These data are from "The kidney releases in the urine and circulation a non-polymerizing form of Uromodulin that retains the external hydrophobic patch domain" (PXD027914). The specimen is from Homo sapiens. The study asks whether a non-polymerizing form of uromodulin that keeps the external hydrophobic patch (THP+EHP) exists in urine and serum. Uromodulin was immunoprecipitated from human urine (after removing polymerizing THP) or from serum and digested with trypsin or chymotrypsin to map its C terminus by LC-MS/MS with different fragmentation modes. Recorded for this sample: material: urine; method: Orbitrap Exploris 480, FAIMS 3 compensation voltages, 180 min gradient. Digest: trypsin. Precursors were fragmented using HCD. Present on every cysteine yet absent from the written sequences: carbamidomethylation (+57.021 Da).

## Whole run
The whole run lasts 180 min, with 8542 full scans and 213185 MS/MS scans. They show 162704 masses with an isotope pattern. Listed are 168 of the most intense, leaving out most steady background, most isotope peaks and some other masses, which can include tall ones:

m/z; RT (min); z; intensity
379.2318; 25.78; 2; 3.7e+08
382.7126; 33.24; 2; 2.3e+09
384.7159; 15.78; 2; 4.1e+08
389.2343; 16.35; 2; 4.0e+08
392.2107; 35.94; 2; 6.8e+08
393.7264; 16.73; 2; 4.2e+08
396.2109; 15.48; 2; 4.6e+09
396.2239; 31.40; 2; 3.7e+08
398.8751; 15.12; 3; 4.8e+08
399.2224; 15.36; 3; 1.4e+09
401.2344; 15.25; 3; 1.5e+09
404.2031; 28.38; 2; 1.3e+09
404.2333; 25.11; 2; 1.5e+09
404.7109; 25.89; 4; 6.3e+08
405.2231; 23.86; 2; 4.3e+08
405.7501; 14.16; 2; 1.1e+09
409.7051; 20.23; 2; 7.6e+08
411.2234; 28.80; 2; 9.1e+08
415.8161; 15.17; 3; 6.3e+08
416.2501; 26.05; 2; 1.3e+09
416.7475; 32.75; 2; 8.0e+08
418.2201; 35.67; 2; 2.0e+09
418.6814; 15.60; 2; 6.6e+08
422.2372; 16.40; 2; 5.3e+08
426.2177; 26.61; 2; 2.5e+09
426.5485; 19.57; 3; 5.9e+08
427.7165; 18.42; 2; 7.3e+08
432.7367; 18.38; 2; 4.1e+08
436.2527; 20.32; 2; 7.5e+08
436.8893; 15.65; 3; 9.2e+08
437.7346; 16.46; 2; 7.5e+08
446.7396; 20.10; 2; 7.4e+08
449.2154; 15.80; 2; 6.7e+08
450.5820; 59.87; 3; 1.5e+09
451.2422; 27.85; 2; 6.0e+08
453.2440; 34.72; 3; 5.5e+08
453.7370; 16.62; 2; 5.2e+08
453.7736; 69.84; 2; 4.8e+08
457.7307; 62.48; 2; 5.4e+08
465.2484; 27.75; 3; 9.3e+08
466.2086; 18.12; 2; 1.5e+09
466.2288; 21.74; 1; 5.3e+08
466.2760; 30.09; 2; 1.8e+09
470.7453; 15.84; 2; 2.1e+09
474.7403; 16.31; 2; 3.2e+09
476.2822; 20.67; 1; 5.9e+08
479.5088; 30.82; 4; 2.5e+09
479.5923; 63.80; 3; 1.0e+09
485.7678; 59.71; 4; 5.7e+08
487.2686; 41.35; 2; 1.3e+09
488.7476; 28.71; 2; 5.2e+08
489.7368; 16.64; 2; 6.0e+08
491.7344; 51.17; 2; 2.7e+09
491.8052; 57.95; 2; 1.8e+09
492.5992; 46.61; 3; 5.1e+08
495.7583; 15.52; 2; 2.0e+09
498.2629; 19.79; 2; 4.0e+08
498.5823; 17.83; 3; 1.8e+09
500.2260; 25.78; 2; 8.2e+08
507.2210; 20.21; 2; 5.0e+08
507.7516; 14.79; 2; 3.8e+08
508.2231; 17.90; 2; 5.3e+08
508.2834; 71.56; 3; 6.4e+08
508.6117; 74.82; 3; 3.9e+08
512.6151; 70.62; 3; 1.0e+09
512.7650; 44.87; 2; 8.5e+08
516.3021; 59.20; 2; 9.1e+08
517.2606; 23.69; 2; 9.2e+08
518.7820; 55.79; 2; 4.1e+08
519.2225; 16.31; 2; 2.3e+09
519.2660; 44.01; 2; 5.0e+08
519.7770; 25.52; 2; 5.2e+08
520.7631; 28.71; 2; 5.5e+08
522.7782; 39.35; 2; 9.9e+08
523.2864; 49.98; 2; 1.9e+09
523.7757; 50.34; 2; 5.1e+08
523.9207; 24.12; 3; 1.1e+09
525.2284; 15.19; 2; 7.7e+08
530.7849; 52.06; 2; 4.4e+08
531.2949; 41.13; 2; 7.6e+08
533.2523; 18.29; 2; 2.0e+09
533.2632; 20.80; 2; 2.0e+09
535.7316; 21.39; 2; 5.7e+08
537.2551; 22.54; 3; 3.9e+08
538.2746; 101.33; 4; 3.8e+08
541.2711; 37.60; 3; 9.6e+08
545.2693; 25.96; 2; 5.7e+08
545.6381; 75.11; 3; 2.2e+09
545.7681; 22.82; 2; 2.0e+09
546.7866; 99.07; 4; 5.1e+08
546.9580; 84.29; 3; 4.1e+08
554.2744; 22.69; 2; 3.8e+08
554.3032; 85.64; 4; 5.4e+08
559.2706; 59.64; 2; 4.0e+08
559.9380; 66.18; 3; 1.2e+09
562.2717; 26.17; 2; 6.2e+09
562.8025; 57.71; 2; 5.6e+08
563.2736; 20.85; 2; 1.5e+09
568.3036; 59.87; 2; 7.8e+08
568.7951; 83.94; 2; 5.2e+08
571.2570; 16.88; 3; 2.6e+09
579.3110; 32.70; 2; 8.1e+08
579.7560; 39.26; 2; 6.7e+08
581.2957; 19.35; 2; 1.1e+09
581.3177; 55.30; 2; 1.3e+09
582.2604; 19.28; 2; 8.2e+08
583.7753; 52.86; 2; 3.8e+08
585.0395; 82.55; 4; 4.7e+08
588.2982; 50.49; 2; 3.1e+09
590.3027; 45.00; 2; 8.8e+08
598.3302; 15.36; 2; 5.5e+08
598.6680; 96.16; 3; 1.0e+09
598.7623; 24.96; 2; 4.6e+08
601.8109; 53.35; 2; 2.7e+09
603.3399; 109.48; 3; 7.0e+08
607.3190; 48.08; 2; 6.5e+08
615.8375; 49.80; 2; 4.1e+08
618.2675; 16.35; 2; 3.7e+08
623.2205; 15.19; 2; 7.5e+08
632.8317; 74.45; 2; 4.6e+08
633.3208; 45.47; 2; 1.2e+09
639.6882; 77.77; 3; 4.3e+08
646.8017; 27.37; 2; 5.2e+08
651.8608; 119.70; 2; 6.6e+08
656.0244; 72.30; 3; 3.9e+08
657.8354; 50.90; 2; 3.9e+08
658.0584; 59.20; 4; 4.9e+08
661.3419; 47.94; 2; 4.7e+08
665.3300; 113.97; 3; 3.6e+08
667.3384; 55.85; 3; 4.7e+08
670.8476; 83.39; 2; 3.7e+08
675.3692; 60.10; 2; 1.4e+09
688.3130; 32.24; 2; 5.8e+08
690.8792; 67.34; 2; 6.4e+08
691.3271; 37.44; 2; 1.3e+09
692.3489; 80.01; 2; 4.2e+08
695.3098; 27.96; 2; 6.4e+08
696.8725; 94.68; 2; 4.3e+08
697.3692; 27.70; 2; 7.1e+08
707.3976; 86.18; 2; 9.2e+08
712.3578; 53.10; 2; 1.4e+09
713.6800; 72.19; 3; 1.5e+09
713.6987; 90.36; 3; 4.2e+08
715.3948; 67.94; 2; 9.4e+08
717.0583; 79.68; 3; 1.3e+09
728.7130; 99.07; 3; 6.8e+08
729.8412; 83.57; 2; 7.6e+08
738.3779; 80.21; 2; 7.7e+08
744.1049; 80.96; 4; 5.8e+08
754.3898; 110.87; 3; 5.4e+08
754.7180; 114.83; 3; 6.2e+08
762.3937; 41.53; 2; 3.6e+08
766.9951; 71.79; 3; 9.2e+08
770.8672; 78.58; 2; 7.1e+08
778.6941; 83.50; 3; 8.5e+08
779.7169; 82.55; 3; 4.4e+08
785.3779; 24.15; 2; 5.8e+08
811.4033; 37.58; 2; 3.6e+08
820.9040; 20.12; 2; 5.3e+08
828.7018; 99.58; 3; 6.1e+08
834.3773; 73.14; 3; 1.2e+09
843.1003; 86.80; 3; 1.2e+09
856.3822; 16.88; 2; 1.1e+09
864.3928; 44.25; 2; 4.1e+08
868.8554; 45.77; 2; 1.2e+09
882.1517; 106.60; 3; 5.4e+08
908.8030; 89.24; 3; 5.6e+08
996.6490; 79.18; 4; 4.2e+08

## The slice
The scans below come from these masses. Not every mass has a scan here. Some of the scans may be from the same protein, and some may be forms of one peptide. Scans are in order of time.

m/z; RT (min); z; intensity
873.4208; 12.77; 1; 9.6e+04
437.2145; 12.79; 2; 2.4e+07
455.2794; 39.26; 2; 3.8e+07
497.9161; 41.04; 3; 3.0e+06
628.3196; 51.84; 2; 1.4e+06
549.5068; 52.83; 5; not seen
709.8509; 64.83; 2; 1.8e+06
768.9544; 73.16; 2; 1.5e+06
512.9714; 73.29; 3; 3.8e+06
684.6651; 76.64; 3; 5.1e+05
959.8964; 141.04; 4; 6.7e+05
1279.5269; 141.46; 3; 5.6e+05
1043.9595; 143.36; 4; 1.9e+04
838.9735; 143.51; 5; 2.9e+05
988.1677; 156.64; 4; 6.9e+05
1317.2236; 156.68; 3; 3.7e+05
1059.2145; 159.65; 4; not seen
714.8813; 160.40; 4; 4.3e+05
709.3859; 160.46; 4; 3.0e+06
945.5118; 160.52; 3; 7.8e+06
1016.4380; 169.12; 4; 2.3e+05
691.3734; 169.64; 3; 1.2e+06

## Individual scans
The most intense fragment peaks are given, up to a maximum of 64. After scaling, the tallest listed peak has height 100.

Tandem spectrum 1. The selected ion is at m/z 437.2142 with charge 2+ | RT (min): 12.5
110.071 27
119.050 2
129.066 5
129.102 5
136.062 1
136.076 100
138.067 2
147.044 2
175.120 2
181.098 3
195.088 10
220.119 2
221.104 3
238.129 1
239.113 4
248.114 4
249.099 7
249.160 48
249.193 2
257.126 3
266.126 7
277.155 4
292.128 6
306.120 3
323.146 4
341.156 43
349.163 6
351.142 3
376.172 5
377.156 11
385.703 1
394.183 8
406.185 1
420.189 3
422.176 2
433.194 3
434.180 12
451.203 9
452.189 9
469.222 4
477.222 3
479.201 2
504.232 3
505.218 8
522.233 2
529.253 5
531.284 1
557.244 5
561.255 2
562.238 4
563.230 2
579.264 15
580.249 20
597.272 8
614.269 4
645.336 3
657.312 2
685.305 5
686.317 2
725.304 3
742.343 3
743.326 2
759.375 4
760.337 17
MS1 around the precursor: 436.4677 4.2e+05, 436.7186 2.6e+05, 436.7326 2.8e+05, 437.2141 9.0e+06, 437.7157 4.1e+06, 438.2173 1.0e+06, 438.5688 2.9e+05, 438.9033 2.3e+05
Interpreted peaks:
110.071,H immonium
129.066,y2-18
136.076,Y immonium
195.088,internal-HG
238.129,internal-QH-28
249.160,a2
257.126,internal-QQ
266.126,internal-QH
277.155,b2
292.128,internal-YQ
323.146,y4-18
341.156,y4
394.183,internal-QQH
420.189,internal-YQQ
451.203,internal-QQHG
452.189,y5-17
557.244,internal-YQQH
580.249,y6-17
597.272,y6
760.337,y7
Interpretation: LYQQHGAG
ID confidence: 98%

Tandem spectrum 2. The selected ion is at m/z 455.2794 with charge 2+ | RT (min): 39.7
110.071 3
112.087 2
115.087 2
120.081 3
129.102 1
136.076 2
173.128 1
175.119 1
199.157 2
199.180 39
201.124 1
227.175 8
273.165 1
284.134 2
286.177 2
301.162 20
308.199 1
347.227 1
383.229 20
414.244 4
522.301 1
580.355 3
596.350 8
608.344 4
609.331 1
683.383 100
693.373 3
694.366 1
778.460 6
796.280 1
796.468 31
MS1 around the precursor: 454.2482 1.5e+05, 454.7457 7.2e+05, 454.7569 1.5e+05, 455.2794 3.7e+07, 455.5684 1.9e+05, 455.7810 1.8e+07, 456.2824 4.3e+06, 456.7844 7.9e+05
Interpreted peaks:
112.087,R-17 immonium
173.128,internal-LS-28
199.180,a2
201.124,internal-LS
227.175,b2
286.177,y3
301.162,internal-SGR
308.199,internal-PPL
383.229,y4
414.244,internal-LSGR
522.301,y5-17
596.350,y6
683.383,y7
778.460,y8-18
796.468,y8
Interpretation: ILSGRPPLG
ID confidence: 99%

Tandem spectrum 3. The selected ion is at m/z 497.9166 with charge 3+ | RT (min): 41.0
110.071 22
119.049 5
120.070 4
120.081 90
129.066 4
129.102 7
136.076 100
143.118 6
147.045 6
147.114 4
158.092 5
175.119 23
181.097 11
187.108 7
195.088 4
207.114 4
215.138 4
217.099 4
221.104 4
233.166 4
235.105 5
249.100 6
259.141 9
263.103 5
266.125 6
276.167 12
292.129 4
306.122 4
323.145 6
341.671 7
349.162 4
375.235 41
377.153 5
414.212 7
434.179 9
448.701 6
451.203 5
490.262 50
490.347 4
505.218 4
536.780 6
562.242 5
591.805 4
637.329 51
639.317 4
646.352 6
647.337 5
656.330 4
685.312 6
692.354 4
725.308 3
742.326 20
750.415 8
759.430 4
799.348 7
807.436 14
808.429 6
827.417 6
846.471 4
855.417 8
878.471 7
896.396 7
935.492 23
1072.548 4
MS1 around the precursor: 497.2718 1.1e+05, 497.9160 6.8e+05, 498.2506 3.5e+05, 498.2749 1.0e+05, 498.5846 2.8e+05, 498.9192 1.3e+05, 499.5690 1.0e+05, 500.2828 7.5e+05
Interpreted peaks:
110.071,H immonium
120.081,F immonium
129.066,internal-GA
136.076,Y immonium
158.092,y1-17
175.119,y1
195.088,internal-HG
235.105,internal-FD-28
259.141,y2-17
263.103,internal-FD
266.125,internal-QH
276.167,y2
292.129,b2
323.145,internal-QHG
375.235,y3
451.203,internal-QQHG
490.262,y4
536.780,y10^2
591.805,y11-18^2
637.329,y5
656.330,y12-17^2
742.326,b7
750.415,y6
807.436,y7
827.417,a8
855.417,b8
878.471,y8
935.492,y9
1072.548,y10
Interpretation: YQQHGAGLFDVTR
ID confidence: 99%

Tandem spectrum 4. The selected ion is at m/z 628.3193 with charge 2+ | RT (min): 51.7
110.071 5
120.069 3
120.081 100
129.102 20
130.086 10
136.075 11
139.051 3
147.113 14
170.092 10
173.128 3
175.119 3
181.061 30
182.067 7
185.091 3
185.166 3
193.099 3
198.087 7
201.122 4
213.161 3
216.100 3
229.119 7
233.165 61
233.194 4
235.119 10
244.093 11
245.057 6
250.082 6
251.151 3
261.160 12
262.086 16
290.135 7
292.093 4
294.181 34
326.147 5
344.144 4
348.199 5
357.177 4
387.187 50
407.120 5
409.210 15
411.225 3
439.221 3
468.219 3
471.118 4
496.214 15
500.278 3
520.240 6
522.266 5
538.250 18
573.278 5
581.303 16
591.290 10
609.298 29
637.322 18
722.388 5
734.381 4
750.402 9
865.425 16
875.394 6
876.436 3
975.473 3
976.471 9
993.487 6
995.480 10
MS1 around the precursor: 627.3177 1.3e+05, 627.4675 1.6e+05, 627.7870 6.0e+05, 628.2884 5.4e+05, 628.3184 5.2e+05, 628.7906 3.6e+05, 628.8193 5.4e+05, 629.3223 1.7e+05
Interpreted peaks:
110.071,H immonium
120.081,F immonium
233.165,a2
261.160,b2
290.135,y3
387.187,y4
500.278,y5
637.322,y6
734.381,y7
995.480,y10
Interpretation: FLSSSPHLPPSS
ID confidence: 99%

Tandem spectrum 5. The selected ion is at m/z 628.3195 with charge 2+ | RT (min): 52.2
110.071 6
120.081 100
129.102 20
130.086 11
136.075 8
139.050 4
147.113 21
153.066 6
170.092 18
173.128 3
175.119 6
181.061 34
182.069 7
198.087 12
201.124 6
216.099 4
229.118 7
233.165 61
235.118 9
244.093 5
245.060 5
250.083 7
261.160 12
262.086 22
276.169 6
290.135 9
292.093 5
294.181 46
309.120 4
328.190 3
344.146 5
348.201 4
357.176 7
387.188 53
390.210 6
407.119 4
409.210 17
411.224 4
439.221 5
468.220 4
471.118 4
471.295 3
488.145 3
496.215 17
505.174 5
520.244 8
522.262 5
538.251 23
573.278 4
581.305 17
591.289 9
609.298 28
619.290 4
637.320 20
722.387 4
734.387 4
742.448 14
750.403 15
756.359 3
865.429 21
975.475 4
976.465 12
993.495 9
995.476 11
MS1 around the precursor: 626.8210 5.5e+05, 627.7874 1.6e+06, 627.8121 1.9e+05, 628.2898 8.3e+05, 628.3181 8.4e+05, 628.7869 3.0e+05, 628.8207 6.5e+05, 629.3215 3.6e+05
The same precursor as scan 4. Recurring here: scan 4's b2, y3, y4, y6, y7 and y10.
Interpreted peaks:
110.071,H immonium
120.081,F immonium
233.165,a2
261.160,b2
290.135,y3
348.201,internal-PHL
387.188,y4
522.262,b5
637.320,y6
734.387,y7
756.359,b7
995.476,y10
Interpretation: FLSSSPHLPPSS
ID confidence: 95%

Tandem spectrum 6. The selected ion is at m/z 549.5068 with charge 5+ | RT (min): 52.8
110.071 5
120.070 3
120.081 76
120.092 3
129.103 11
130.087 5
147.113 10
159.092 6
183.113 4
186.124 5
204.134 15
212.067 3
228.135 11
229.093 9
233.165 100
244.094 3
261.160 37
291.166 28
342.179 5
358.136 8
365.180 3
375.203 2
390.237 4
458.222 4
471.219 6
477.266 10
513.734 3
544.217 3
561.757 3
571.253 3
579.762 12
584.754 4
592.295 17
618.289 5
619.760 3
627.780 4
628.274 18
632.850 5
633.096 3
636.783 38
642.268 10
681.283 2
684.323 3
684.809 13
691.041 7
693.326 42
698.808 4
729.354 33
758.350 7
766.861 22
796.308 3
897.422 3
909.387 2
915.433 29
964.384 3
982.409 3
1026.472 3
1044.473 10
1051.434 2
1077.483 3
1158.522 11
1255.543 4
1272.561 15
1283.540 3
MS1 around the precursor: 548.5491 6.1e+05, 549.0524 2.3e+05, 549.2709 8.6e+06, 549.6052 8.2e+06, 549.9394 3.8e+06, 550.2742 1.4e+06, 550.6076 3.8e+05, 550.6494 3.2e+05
Interpreted peaks: -
Interpretation: unknown
Several fragments fit a peptide of similar m/z: IFINNEWHDSVSGK, 3+, precursor 549.27. Ions: y1 147.113, y2 204.134, b2 261.160, y3 291.166, y4 390.237, y5 477.266, y6 592.295, y7 729.354, y8 915.433, y9 1044.473, y10 1158.522, y11 1272.561

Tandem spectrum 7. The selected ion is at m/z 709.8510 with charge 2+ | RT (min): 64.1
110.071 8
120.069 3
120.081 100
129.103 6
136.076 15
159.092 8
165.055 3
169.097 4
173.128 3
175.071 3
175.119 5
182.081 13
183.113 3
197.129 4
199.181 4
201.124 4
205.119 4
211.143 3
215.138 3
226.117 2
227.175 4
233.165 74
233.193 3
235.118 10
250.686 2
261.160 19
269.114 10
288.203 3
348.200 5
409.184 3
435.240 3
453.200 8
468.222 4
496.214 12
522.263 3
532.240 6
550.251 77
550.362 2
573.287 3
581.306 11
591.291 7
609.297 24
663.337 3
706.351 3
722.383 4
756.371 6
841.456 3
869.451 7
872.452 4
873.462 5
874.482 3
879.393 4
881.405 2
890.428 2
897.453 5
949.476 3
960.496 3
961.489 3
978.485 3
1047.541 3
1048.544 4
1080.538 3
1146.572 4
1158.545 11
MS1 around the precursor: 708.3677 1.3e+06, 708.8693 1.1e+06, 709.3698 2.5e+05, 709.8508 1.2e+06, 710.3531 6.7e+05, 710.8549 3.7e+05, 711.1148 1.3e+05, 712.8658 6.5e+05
Against scan 5, the neutral mass is about 163.06 Da heavier. The peaks in common include scan 5's b2, b5 and b7. Moved by the same mass: that scan's y3 to 453.200 (y4 here), y4 to 550.251 (y5 here), y7 to 897.453 (y8 here), y10 to 1158.545 (y11 here).
Interpreted peaks:
110.071,H immonium
120.081,F immonium
136.076,Y immonium
173.128,internal-LS-28
175.071,internal-SS
182.081,y1
183.113,internal-LS-18
201.124,internal-LS
211.143,internal-LP
233.165,a2
235.118,internal-PH
261.160,b2
269.114,y2
409.184,internal-SSPH
453.200,y4
522.263,b5
532.240,y5-18
550.251,y5
663.337,y6
756.371,b7
841.456,a8
869.451,b8
897.453,y8
1158.545,y11
Interpretation: FLSSSPHLPPSSY
ID confidence: 99%

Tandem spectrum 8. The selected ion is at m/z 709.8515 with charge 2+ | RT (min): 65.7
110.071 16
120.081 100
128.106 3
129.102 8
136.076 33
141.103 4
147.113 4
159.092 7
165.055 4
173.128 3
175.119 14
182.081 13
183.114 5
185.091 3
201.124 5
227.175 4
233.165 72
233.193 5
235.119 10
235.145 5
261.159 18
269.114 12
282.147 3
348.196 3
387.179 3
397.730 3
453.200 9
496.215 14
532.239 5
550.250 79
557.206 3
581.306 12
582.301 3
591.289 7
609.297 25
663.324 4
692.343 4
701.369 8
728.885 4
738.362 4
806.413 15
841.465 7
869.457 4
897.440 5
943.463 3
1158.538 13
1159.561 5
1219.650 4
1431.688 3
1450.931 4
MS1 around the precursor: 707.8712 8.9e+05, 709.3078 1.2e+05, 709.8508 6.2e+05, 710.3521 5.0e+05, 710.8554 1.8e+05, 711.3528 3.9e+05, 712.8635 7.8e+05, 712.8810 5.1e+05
The same precursor as scan 7, but 2 min later. The peaks in common include that scan's b8, y1, y2, y4, y5, y6, y8 and y11.
Interpreted peaks:
110.071,H immonium
120.081,F immonium
136.076,Y immonium
173.128,internal-LS-28
182.081,y1
183.114,internal-LS-18
185.091,internal-SP
201.124,internal-LS
233.165,a2
235.119,internal-PH
261.159,b2
269.114,y2
348.196,b3
453.200,y4
532.239,y5-18
550.250,y5
663.324,y6
738.362,b7-18
869.457,b8
897.440,y8
1158.538,y11
Interpretation: FLSSSPHLPPSSY
ID confidence: 99%

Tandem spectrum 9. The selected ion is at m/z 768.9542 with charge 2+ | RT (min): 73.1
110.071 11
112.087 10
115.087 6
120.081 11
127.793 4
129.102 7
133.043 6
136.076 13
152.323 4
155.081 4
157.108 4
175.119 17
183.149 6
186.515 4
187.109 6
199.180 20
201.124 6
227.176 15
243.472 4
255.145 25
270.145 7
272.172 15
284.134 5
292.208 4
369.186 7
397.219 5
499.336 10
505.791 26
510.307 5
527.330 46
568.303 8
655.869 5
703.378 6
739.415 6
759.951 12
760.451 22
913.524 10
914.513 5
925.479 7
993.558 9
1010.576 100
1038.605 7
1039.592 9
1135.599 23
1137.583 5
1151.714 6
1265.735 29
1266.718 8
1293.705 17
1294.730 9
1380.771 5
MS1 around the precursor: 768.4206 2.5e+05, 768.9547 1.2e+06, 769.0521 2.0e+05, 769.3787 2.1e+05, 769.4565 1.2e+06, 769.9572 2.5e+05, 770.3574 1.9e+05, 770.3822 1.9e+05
Against scan 2, the neutral mass is about 627.35 Da heavier. The peaks in common include that scan's b2. Shifted by that mass: scan 2's y3 to 913.524 (y8 here), y4 to 1010.576 (y9 here).
Interpreted peaks:
112.087,R-17 immonium
120.081,F immonium
157.108,y1-18
175.119,y1
199.180,a2
201.124,internal-LS
227.176,b2
255.145,y2-17
272.172,y2
369.186,y3-17
499.336,a5
505.791,y9^2
510.307,b5-17
527.330,b5
655.869,y12^2
759.951,precursor-18^2
760.451,precursor-18^2 iso1
913.524,y8
993.558,y9-17
1010.576,y9
1038.605,b10
1265.735,b12
1293.705,y12-17
Interpretation: ILSGRPPLGFLNPR
ID confidence: 99%

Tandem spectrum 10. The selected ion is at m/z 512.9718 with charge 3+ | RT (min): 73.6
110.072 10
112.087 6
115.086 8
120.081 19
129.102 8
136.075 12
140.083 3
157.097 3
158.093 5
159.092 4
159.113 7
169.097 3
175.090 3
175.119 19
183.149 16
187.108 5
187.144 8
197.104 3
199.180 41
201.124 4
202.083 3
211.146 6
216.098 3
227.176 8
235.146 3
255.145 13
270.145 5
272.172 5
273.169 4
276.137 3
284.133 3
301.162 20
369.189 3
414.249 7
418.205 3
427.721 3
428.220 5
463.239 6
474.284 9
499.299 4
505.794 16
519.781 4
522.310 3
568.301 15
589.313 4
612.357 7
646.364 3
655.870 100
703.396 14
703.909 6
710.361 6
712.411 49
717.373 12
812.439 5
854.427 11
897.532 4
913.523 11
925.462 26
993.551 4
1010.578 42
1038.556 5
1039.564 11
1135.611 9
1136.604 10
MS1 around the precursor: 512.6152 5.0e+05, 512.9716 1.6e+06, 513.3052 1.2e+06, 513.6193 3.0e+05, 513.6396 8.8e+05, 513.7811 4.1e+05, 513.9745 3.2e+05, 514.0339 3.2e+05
The same neutral mass as scan 9, in a different charge state and at about the same time. Recurring here: scan 9's b2, y1, y2, y8, y9, y9^2 and y12^2.
Interpreted peaks:
112.087,R-17 immonium
120.081,F immonium
158.093,y1-17
175.119,y1
183.149,internal-PL-28
199.180,a2
201.124,internal-LS
211.146,internal-PL
227.176,b2
255.145,y2-17
272.172,y2
301.162,internal-SGR
369.189,y3-17
414.249,internal-LSGR
499.299,y4
505.794,y9^2
612.357,y11^2
646.364,y5
655.870,y12^2
703.396,y6
703.909,y13-17^2
712.411,y13^2
913.523,y8
993.551,y9-17
1010.578,y9
Interpretation: ILSGRPPLGFLNPR
ID confidence: 99%

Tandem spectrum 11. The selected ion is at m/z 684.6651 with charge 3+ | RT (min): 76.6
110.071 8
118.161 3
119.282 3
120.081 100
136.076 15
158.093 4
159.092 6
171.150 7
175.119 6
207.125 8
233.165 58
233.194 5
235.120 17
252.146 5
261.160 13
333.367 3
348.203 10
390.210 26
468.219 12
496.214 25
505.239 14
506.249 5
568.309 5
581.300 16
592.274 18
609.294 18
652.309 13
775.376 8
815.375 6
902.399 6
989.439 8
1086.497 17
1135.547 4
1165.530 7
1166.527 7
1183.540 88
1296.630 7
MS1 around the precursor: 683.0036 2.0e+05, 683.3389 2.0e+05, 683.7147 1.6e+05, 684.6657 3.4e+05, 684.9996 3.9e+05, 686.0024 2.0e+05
Against scan 8, the neutral mass is about 633.29 Da heavier. Recurring here: that scan's b2. Shifted by that mass: that scan's y1 to 815.375 (y7 here), y2 to 902.399 (y8 here), y4 to 1086.497 (y10 here), y5 to 1183.540 (y11 here), y6 to 1296.630 (y12 here).
Interpreted peaks:
110.071,H immonium
120.081,F immonium
136.076,Y immonium
158.093,y1-17
175.119,y1
207.125,internal-PH-28
233.165,a2
235.120,internal-PH
261.160,b2
348.203,internal-PHL
390.210,y4
505.239,y5
592.274,y11^2
652.309,y6
815.375,y7
902.399,y8
989.439,y9
1086.497,y10
1165.530,y11-18
1166.527,y11-17
1183.540,y11
1296.630,y12
Interpretation: FLSSSPHLPPSSYFN[+0.9840]ASGR
ID confidence: 99%

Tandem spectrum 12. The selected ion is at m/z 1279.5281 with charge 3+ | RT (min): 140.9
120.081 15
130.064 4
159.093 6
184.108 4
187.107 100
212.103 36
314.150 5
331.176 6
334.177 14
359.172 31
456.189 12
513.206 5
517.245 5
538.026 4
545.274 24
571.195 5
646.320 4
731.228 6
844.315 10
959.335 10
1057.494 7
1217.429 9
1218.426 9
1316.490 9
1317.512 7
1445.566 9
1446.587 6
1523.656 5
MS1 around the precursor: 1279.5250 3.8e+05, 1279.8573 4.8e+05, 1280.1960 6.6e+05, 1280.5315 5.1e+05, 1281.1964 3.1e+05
Interpreted peaks:
120.081,F immonium
159.093,W immonium
184.108,internal-PN-28
187.107,y2
212.103,internal-PN
334.177,y3
359.172,internal-PNF
456.189,internal-PGWD
545.274,y5
571.195,b5
646.320,y6
731.228,b6
844.315,b7
959.335,b8
1217.429,b10
1218.426,b10 iso1
1316.490,b11
Interpretation: GCHESCLDEEVEGQGFCSGPGWDPVTGWGTPNFPA
ID confidence: 90%

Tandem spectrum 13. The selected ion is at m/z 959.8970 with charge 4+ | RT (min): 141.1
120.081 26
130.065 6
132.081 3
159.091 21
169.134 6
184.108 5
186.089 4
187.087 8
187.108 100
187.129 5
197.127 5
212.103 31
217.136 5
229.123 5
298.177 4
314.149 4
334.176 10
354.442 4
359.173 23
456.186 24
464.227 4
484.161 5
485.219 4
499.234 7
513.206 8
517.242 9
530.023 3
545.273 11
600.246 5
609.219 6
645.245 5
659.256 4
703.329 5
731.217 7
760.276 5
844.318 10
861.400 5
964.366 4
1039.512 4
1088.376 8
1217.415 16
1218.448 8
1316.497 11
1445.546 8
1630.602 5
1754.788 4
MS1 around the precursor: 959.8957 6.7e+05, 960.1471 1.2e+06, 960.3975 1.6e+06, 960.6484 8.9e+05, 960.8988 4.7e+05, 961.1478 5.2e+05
The same neutral mass as scan 12, at another charge and at about the same time. The peaks in common include scan 12's b6, b7, b10, b11, y2, y3 and y5.
Interpreted peaks:
120.081,F immonium
159.091,W immonium
169.134,internal-PV-28
184.108,internal-PN-28
186.089,internal-GQ
187.108,y2
197.127,internal-PV
212.103,internal-PN
298.177,internal-PVT
334.176,y3
359.173,internal-PNF
456.186,internal-PGWD
484.161,b4
545.273,y5
609.219,b10^2
703.329,y7
731.217,b6
844.318,b7
1088.376,b9
1217.415,b10
1316.497,b11
1445.546,b12
1630.602,b14
Interpretation: GCHESCLDEEVEGQGFCSGPGWDPVTGWGTPNFPA
ID confidence: 90%

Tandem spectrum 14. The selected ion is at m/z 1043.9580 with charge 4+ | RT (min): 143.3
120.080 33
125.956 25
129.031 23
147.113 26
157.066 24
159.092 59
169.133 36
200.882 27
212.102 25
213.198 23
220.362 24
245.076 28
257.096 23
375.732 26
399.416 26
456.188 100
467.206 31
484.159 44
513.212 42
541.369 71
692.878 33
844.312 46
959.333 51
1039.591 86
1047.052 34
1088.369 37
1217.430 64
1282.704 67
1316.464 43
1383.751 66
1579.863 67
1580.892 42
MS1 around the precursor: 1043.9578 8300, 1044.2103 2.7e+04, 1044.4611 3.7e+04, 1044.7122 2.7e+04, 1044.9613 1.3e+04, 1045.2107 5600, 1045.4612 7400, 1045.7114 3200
Interpreted peaks:
120.080,F immonium
147.113,y1
159.092,W immonium
212.102,internal-PN
245.076,internal-DE
456.188,internal-PGWD
484.159,b4
541.369,y5
844.312,b7
959.333,b8
1039.591,y10
1088.369,b9
1217.430,b10
1282.704,y12
1316.464,b11
1383.751,y13
1579.863,y15
Interpretation: GCHESCLDEEVEGQGFCSGPGWDPVTGWGT[-18.0106]PNFPALLK
ID confidence: 35%
Alternative assignments: something unlisted (65%)

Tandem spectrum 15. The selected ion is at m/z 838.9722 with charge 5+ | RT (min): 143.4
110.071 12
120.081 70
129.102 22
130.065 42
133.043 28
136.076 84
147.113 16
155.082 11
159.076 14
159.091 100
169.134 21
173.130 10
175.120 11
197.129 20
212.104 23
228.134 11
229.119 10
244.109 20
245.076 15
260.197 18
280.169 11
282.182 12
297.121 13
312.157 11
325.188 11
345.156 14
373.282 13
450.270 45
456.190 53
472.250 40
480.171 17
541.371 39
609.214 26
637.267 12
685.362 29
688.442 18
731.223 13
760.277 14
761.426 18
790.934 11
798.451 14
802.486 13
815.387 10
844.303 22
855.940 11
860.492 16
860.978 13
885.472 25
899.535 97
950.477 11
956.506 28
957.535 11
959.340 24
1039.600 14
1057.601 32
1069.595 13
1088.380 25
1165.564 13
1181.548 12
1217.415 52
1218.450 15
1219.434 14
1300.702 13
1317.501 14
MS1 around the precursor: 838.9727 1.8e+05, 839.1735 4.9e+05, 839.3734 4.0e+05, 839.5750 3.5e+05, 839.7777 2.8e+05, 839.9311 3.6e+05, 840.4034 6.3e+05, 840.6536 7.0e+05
Against scan 12, the neutral mass is about 354.26 Da heavier. Shared peaks include scan 12's b6, b7, b8 and b10. Shifted by that mass: scan 12's y2 to 541.371 (y5 here), y3 to 688.442 (y6 here), y5 to 899.535 (y8 here).
Interpreted peaks:
110.071,H immonium
120.081,F immonium
129.102,y1-18
133.043,C(cam) immonium
147.113,y1
155.082,internal-GP
159.076,internal-TG
159.091,W immonium
169.134,internal-PV-28
197.129,internal-PV
212.104,internal-PN
229.119,internal-LD
244.109,internal-GW
245.076,internal-DE
260.197,y2
282.182,internal-PAL
312.157,internal-DPV
345.156,internal-TGW
373.282,y3
450.270,y8^2
456.190,internal-PGWD
480.171,b8^2
541.371,y5
609.214,b10^2
688.442,y6
731.223,b6
790.934,y15-17^2
802.486,y7
844.303,b7
899.535,y8
959.340,b8
1039.600,y10-18
1057.601,y10
1088.380,b9
1217.415,b10
1300.702,y12
Interpretation: GCHESCLDEEVEGQGFCSGPGWDPVTGWGTPNFPALLK
ID confidence: 90%

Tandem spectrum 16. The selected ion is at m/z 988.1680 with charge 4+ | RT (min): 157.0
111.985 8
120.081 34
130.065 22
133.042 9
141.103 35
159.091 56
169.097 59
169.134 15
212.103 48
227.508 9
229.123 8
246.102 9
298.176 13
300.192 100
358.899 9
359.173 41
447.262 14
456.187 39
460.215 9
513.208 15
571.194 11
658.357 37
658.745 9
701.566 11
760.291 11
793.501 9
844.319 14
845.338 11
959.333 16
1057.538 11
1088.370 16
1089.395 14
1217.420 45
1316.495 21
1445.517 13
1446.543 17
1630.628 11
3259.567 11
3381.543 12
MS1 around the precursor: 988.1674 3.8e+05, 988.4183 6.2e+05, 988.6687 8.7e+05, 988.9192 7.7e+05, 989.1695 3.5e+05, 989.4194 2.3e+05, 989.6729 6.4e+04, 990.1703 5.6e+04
Compared with scan 12, the neutral mass is about 113.08 Da heavier. The peaks in common include that scan's b5, b7, b8, b10 and b11. Shifted by that mass: that scan's y2 to 300.192 (y3 here), y3 to 447.262 (y4 here), y5 to 658.357 (y6 here).
Interpreted peaks:
120.081,F immonium
133.042,C(cam) immonium
141.103,internal-PA-28
159.091,W immonium
169.097,internal-PA
212.103,internal-PN
298.176,internal-PVT
300.192,y3
359.173,internal-PNF
447.262,y4
456.187,internal-PGWD
571.194,b5
658.357,y6
658.745,b11^2
844.319,b7
959.333,b8
1088.370,b9
1217.420,b10
1316.495,b11
1445.517,b12
1630.628,b14
Interpretation: GCHESCLDEEVEGQGFCSGPGWDPVTGWGTPNFPAL
ID confidence: 90%

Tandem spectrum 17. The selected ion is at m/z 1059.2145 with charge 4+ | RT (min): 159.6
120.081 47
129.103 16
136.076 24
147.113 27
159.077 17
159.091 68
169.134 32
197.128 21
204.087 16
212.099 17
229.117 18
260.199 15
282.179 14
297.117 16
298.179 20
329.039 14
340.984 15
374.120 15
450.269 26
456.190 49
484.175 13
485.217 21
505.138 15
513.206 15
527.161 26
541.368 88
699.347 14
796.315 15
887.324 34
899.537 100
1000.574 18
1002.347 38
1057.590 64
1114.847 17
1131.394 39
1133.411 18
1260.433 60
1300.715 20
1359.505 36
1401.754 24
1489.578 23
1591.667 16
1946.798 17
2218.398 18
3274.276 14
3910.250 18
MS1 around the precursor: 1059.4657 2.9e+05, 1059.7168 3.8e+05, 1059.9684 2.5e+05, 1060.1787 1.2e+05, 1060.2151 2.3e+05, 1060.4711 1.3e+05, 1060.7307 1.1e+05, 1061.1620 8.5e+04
Interpreted peaks:
120.081,F immonium
129.103,y1-18
147.113,y1
159.077,internal-TG
159.091,W immonium
169.134,internal-PV-28
197.128,internal-PV
229.117,internal-LD
260.199,y2
282.179,internal-PAL
298.179,internal-PVT
374.120,internal-DEE
450.269,y8^2
456.190,internal-PGWD
527.161,b4
541.368,y5
887.324,b7
899.537,y8
1000.574,y9
1002.347,b8
1057.590,y10
1131.394,b9
1260.433,b10
1300.715,y12
1359.505,b11
1401.754,y13
Interpretation: [+43.0058]-GCHESCLDEEVEGQGFCSGPGWDPVTGWGTPNFPALLK
ID confidence: 30%
Alternative assignments: something unlisted (70%)

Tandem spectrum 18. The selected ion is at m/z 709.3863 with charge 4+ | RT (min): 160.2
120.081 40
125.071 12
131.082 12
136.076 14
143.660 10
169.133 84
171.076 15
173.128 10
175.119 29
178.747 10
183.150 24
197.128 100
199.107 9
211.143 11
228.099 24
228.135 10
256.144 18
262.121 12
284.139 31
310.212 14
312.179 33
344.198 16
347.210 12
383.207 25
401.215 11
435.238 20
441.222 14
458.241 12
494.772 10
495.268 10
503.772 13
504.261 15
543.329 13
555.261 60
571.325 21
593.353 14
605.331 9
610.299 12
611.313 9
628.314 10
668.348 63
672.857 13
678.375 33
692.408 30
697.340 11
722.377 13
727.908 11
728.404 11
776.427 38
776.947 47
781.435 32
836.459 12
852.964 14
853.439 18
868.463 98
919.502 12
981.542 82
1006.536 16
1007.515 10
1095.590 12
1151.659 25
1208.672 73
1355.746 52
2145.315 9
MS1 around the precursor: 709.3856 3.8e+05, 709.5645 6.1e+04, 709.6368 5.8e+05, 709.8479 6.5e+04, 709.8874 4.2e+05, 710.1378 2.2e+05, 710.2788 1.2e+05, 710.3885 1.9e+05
Interpreted peaks:
120.081,F immonium
169.133,a2
175.119,y1
183.150,internal-PI-28
197.128,b2
199.107,internal-TP
211.143,internal-PI
228.135,internal-IN
256.144,internal-PW-28
262.121,internal-FGG
284.139,internal-PW
310.212,b3
312.179,y2
344.198,internal-PVF
383.207,internal-PWV
401.215,internal-PVFG
441.222,y3
458.241,internal-PVFGG
555.261,y4
571.325,internal-PVFGGI
593.353,b5
668.348,y5
678.375,y12^2
692.408,b6
727.908,y13^2
728.404,y13^2 iso1
776.427,y14^2
781.435,y6
836.459,b8
868.463,y7
919.502,b9-18
981.542,y8
1006.536,b10-18
1095.590,b11
1151.659,y10
1208.672,y11
1355.746,y12
Interpretation: VPIPWVSGTSASTPVFGGILSLINEHR
ID confidence: 99%

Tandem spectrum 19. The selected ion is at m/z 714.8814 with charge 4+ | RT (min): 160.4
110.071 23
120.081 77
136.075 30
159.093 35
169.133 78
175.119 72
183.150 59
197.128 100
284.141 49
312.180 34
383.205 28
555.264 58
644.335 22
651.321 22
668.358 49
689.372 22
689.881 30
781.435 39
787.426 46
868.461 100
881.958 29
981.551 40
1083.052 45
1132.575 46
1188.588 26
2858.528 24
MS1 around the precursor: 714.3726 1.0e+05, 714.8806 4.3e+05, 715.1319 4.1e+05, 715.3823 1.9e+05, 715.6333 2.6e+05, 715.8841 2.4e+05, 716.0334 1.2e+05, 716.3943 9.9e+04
Interpreted peaks: -
Interpretation: no peptide assigned

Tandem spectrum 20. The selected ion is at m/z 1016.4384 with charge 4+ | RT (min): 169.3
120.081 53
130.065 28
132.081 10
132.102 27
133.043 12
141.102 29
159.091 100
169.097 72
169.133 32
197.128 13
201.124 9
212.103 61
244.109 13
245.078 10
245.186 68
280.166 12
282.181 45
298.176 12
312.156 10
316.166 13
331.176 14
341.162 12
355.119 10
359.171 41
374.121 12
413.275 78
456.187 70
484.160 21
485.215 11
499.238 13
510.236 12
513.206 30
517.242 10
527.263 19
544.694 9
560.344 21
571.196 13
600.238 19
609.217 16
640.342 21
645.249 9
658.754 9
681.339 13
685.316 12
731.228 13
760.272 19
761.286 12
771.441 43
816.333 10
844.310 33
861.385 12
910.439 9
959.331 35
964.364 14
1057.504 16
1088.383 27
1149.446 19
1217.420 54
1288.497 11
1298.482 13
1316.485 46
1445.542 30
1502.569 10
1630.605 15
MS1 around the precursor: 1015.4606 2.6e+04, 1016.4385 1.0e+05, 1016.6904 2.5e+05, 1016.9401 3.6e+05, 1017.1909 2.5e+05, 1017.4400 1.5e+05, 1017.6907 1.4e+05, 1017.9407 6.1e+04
Against scan 16, this peptide measures about 113.08 Da heavier. Recurring here: that scan's b7, b8, b9, b10, b11, b11^2, b12 and b14. Shifted by that mass: scan 16's y3 to 413.275 (y4 here), y4 to 560.344 (y5 here), y6 to 771.441 (y7 here).
Interpreted peaks:
120.081,F immonium
132.102,y1
133.043,C(cam) immonium
141.102,internal-PA-28
159.091,W immonium
169.097,internal-PA
169.133,internal-PV-28
197.128,internal-PV
201.124,internal-VT
212.103,internal-PN
244.109,internal-GW
245.078,internal-DE
245.186,y2
280.166,internal-PVT-18
282.181,internal-PAL
298.176,internal-PVT
312.156,internal-DPV
316.166,internal-FPA
341.162,internal-PGW
355.119,b3
359.171,internal-PNF
374.121,internal-DEE
413.275,y4
456.187,internal-PGWD
484.160,b4
527.263,internal-PNFPA
544.694,b9^2
560.344,y5
571.196,b5
609.217,b10^2
640.342,internal-PNFPAL
658.754,b11^2
731.228,b6
771.441,y7
844.310,b7
959.331,b8
1088.383,b9
1217.420,b10
1288.497,b23-18^2
1298.482,b11-18
1316.485,b11
1445.542,b12
1502.569,b13
1630.605,b14
Interpretation: GCHESCLDEEVEGQGFCSGPGWDPVTGWGTPNFPALL
ID confidence: 90%

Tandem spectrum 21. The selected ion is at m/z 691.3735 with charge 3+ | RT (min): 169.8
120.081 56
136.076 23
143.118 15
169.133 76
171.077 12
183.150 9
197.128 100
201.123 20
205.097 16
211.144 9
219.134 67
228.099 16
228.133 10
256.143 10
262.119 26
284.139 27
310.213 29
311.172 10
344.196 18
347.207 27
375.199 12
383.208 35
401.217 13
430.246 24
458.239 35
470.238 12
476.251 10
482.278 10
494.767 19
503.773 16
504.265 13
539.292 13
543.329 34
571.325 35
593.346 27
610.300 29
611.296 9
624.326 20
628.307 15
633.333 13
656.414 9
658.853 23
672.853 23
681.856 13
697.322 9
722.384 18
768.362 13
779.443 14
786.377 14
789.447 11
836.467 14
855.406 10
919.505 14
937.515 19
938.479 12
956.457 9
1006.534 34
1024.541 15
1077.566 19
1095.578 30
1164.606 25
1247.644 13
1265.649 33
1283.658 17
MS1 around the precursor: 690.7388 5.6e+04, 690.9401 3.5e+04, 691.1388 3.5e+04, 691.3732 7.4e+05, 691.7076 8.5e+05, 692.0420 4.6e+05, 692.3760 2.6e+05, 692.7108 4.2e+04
Compared with scan 18, this peptide measures about 762.42 Da lighter. Shared peaks include that scan's b2, b3, b5, b8 and b11.
Interpreted peaks:
120.081,F immonium
169.133,a2
183.150,internal-PI-28
197.128,b2
201.123,y2-18
205.097,internal-FG
211.144,internal-PI
219.134,y2
228.133,internal-GGI
256.143,internal-PW-28
262.119,internal-FGG
284.139,internal-PW
310.213,b3
344.196,internal-PVF
375.199,internal-FGGI
383.208,internal-PWV
401.217,internal-PVFG
458.239,internal-PVFGG
470.238,internal-PWVS
571.325,internal-PVFGGI
593.346,b5
628.307,internal-PWVSGT
779.443,b7
789.447,y8
836.467,b8
919.505,b9-18
937.515,b9
1006.534,b10-18
1024.541,b10
1077.566,b11-18
1095.578,b11
1164.606,b12-18
1265.649,b13-18
1283.658,b13
Interpretation: VPIPWVSGTSASTPVFGGILS
ID confidence: 99%

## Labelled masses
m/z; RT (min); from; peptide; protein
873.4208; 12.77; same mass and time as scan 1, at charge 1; LYQQHGAG; TPP1
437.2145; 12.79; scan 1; LYQQHGAG; TPP1
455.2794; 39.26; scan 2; ILSGRPPLG; TPP1
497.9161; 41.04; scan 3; YQQHGAGLFDVTR; TPP1
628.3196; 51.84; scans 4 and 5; FLSSSPHLPPSS; TPP1
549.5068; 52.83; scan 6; unknown; -
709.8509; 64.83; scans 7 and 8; FLSSSPHLPPSSY; TPP1
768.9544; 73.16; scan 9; ILSGRPPLGFLNPR; TPP1
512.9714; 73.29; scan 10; ILSGRPPLGFLNPR; TPP1
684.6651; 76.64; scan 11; FLSSSPHLPPSSYFN[+0.9840]ASGR; TPP1
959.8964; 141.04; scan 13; GCHESCLDEEVEGQGFCSGPGWDPVTGWGTPNFPA; TPP1
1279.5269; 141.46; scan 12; GCHESCLDEEVEGQGFCSGPGWDPVTGWGTPNFPA; TPP1
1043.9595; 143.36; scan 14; GCHESCLDEEVEGQGFCSGPGWDPVTGWGT[-18.0106]PNFPALLK (only a guess); TPP1, if the peptide is right
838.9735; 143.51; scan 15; GCHESCLDEEVEGQGFCSGPGWDPVTGWGTPNFPALLK; TPP1
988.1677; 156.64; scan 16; GCHESCLDEEVEGQGFCSGPGWDPVTGWGTPNFPAL; TPP1
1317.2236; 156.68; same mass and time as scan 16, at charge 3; GCHESCLDEEVEGQGFCSGPGWDPVTGWGTPNFPAL; TPP1
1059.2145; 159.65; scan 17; [+43.0058]-GCHESCLDEEVEGQGFCSGPGWDPVTGWGTPNFPALLK (only a guess); TPP1, if the peptide is right
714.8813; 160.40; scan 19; unknown; -
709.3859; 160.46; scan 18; VPIPWVSGTSASTPVFGGILSLINEHR; TPP1
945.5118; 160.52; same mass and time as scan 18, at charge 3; VPIPWVSGTSASTPVFGGILSLINEHR; TPP1
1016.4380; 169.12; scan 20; GCHESCLDEEVEGQGFCSGPGWDPVTGWGTPNFPALL; TPP1
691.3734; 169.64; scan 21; VPIPWVSGTSASTPVFGGILS; TPP1

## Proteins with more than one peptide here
- Scans 1, 2, 3, 4, 5, 7, 8, 9, 10, 11, 12, 13, 15, 16, 18, 20 and 21: 13 peptides of Tripeptidyl-peptidase 1 (TPP1, O14773). These scans cover residues 429-447 and 466-558 of its 563 residues. Scans 14 and 17 may belong here too.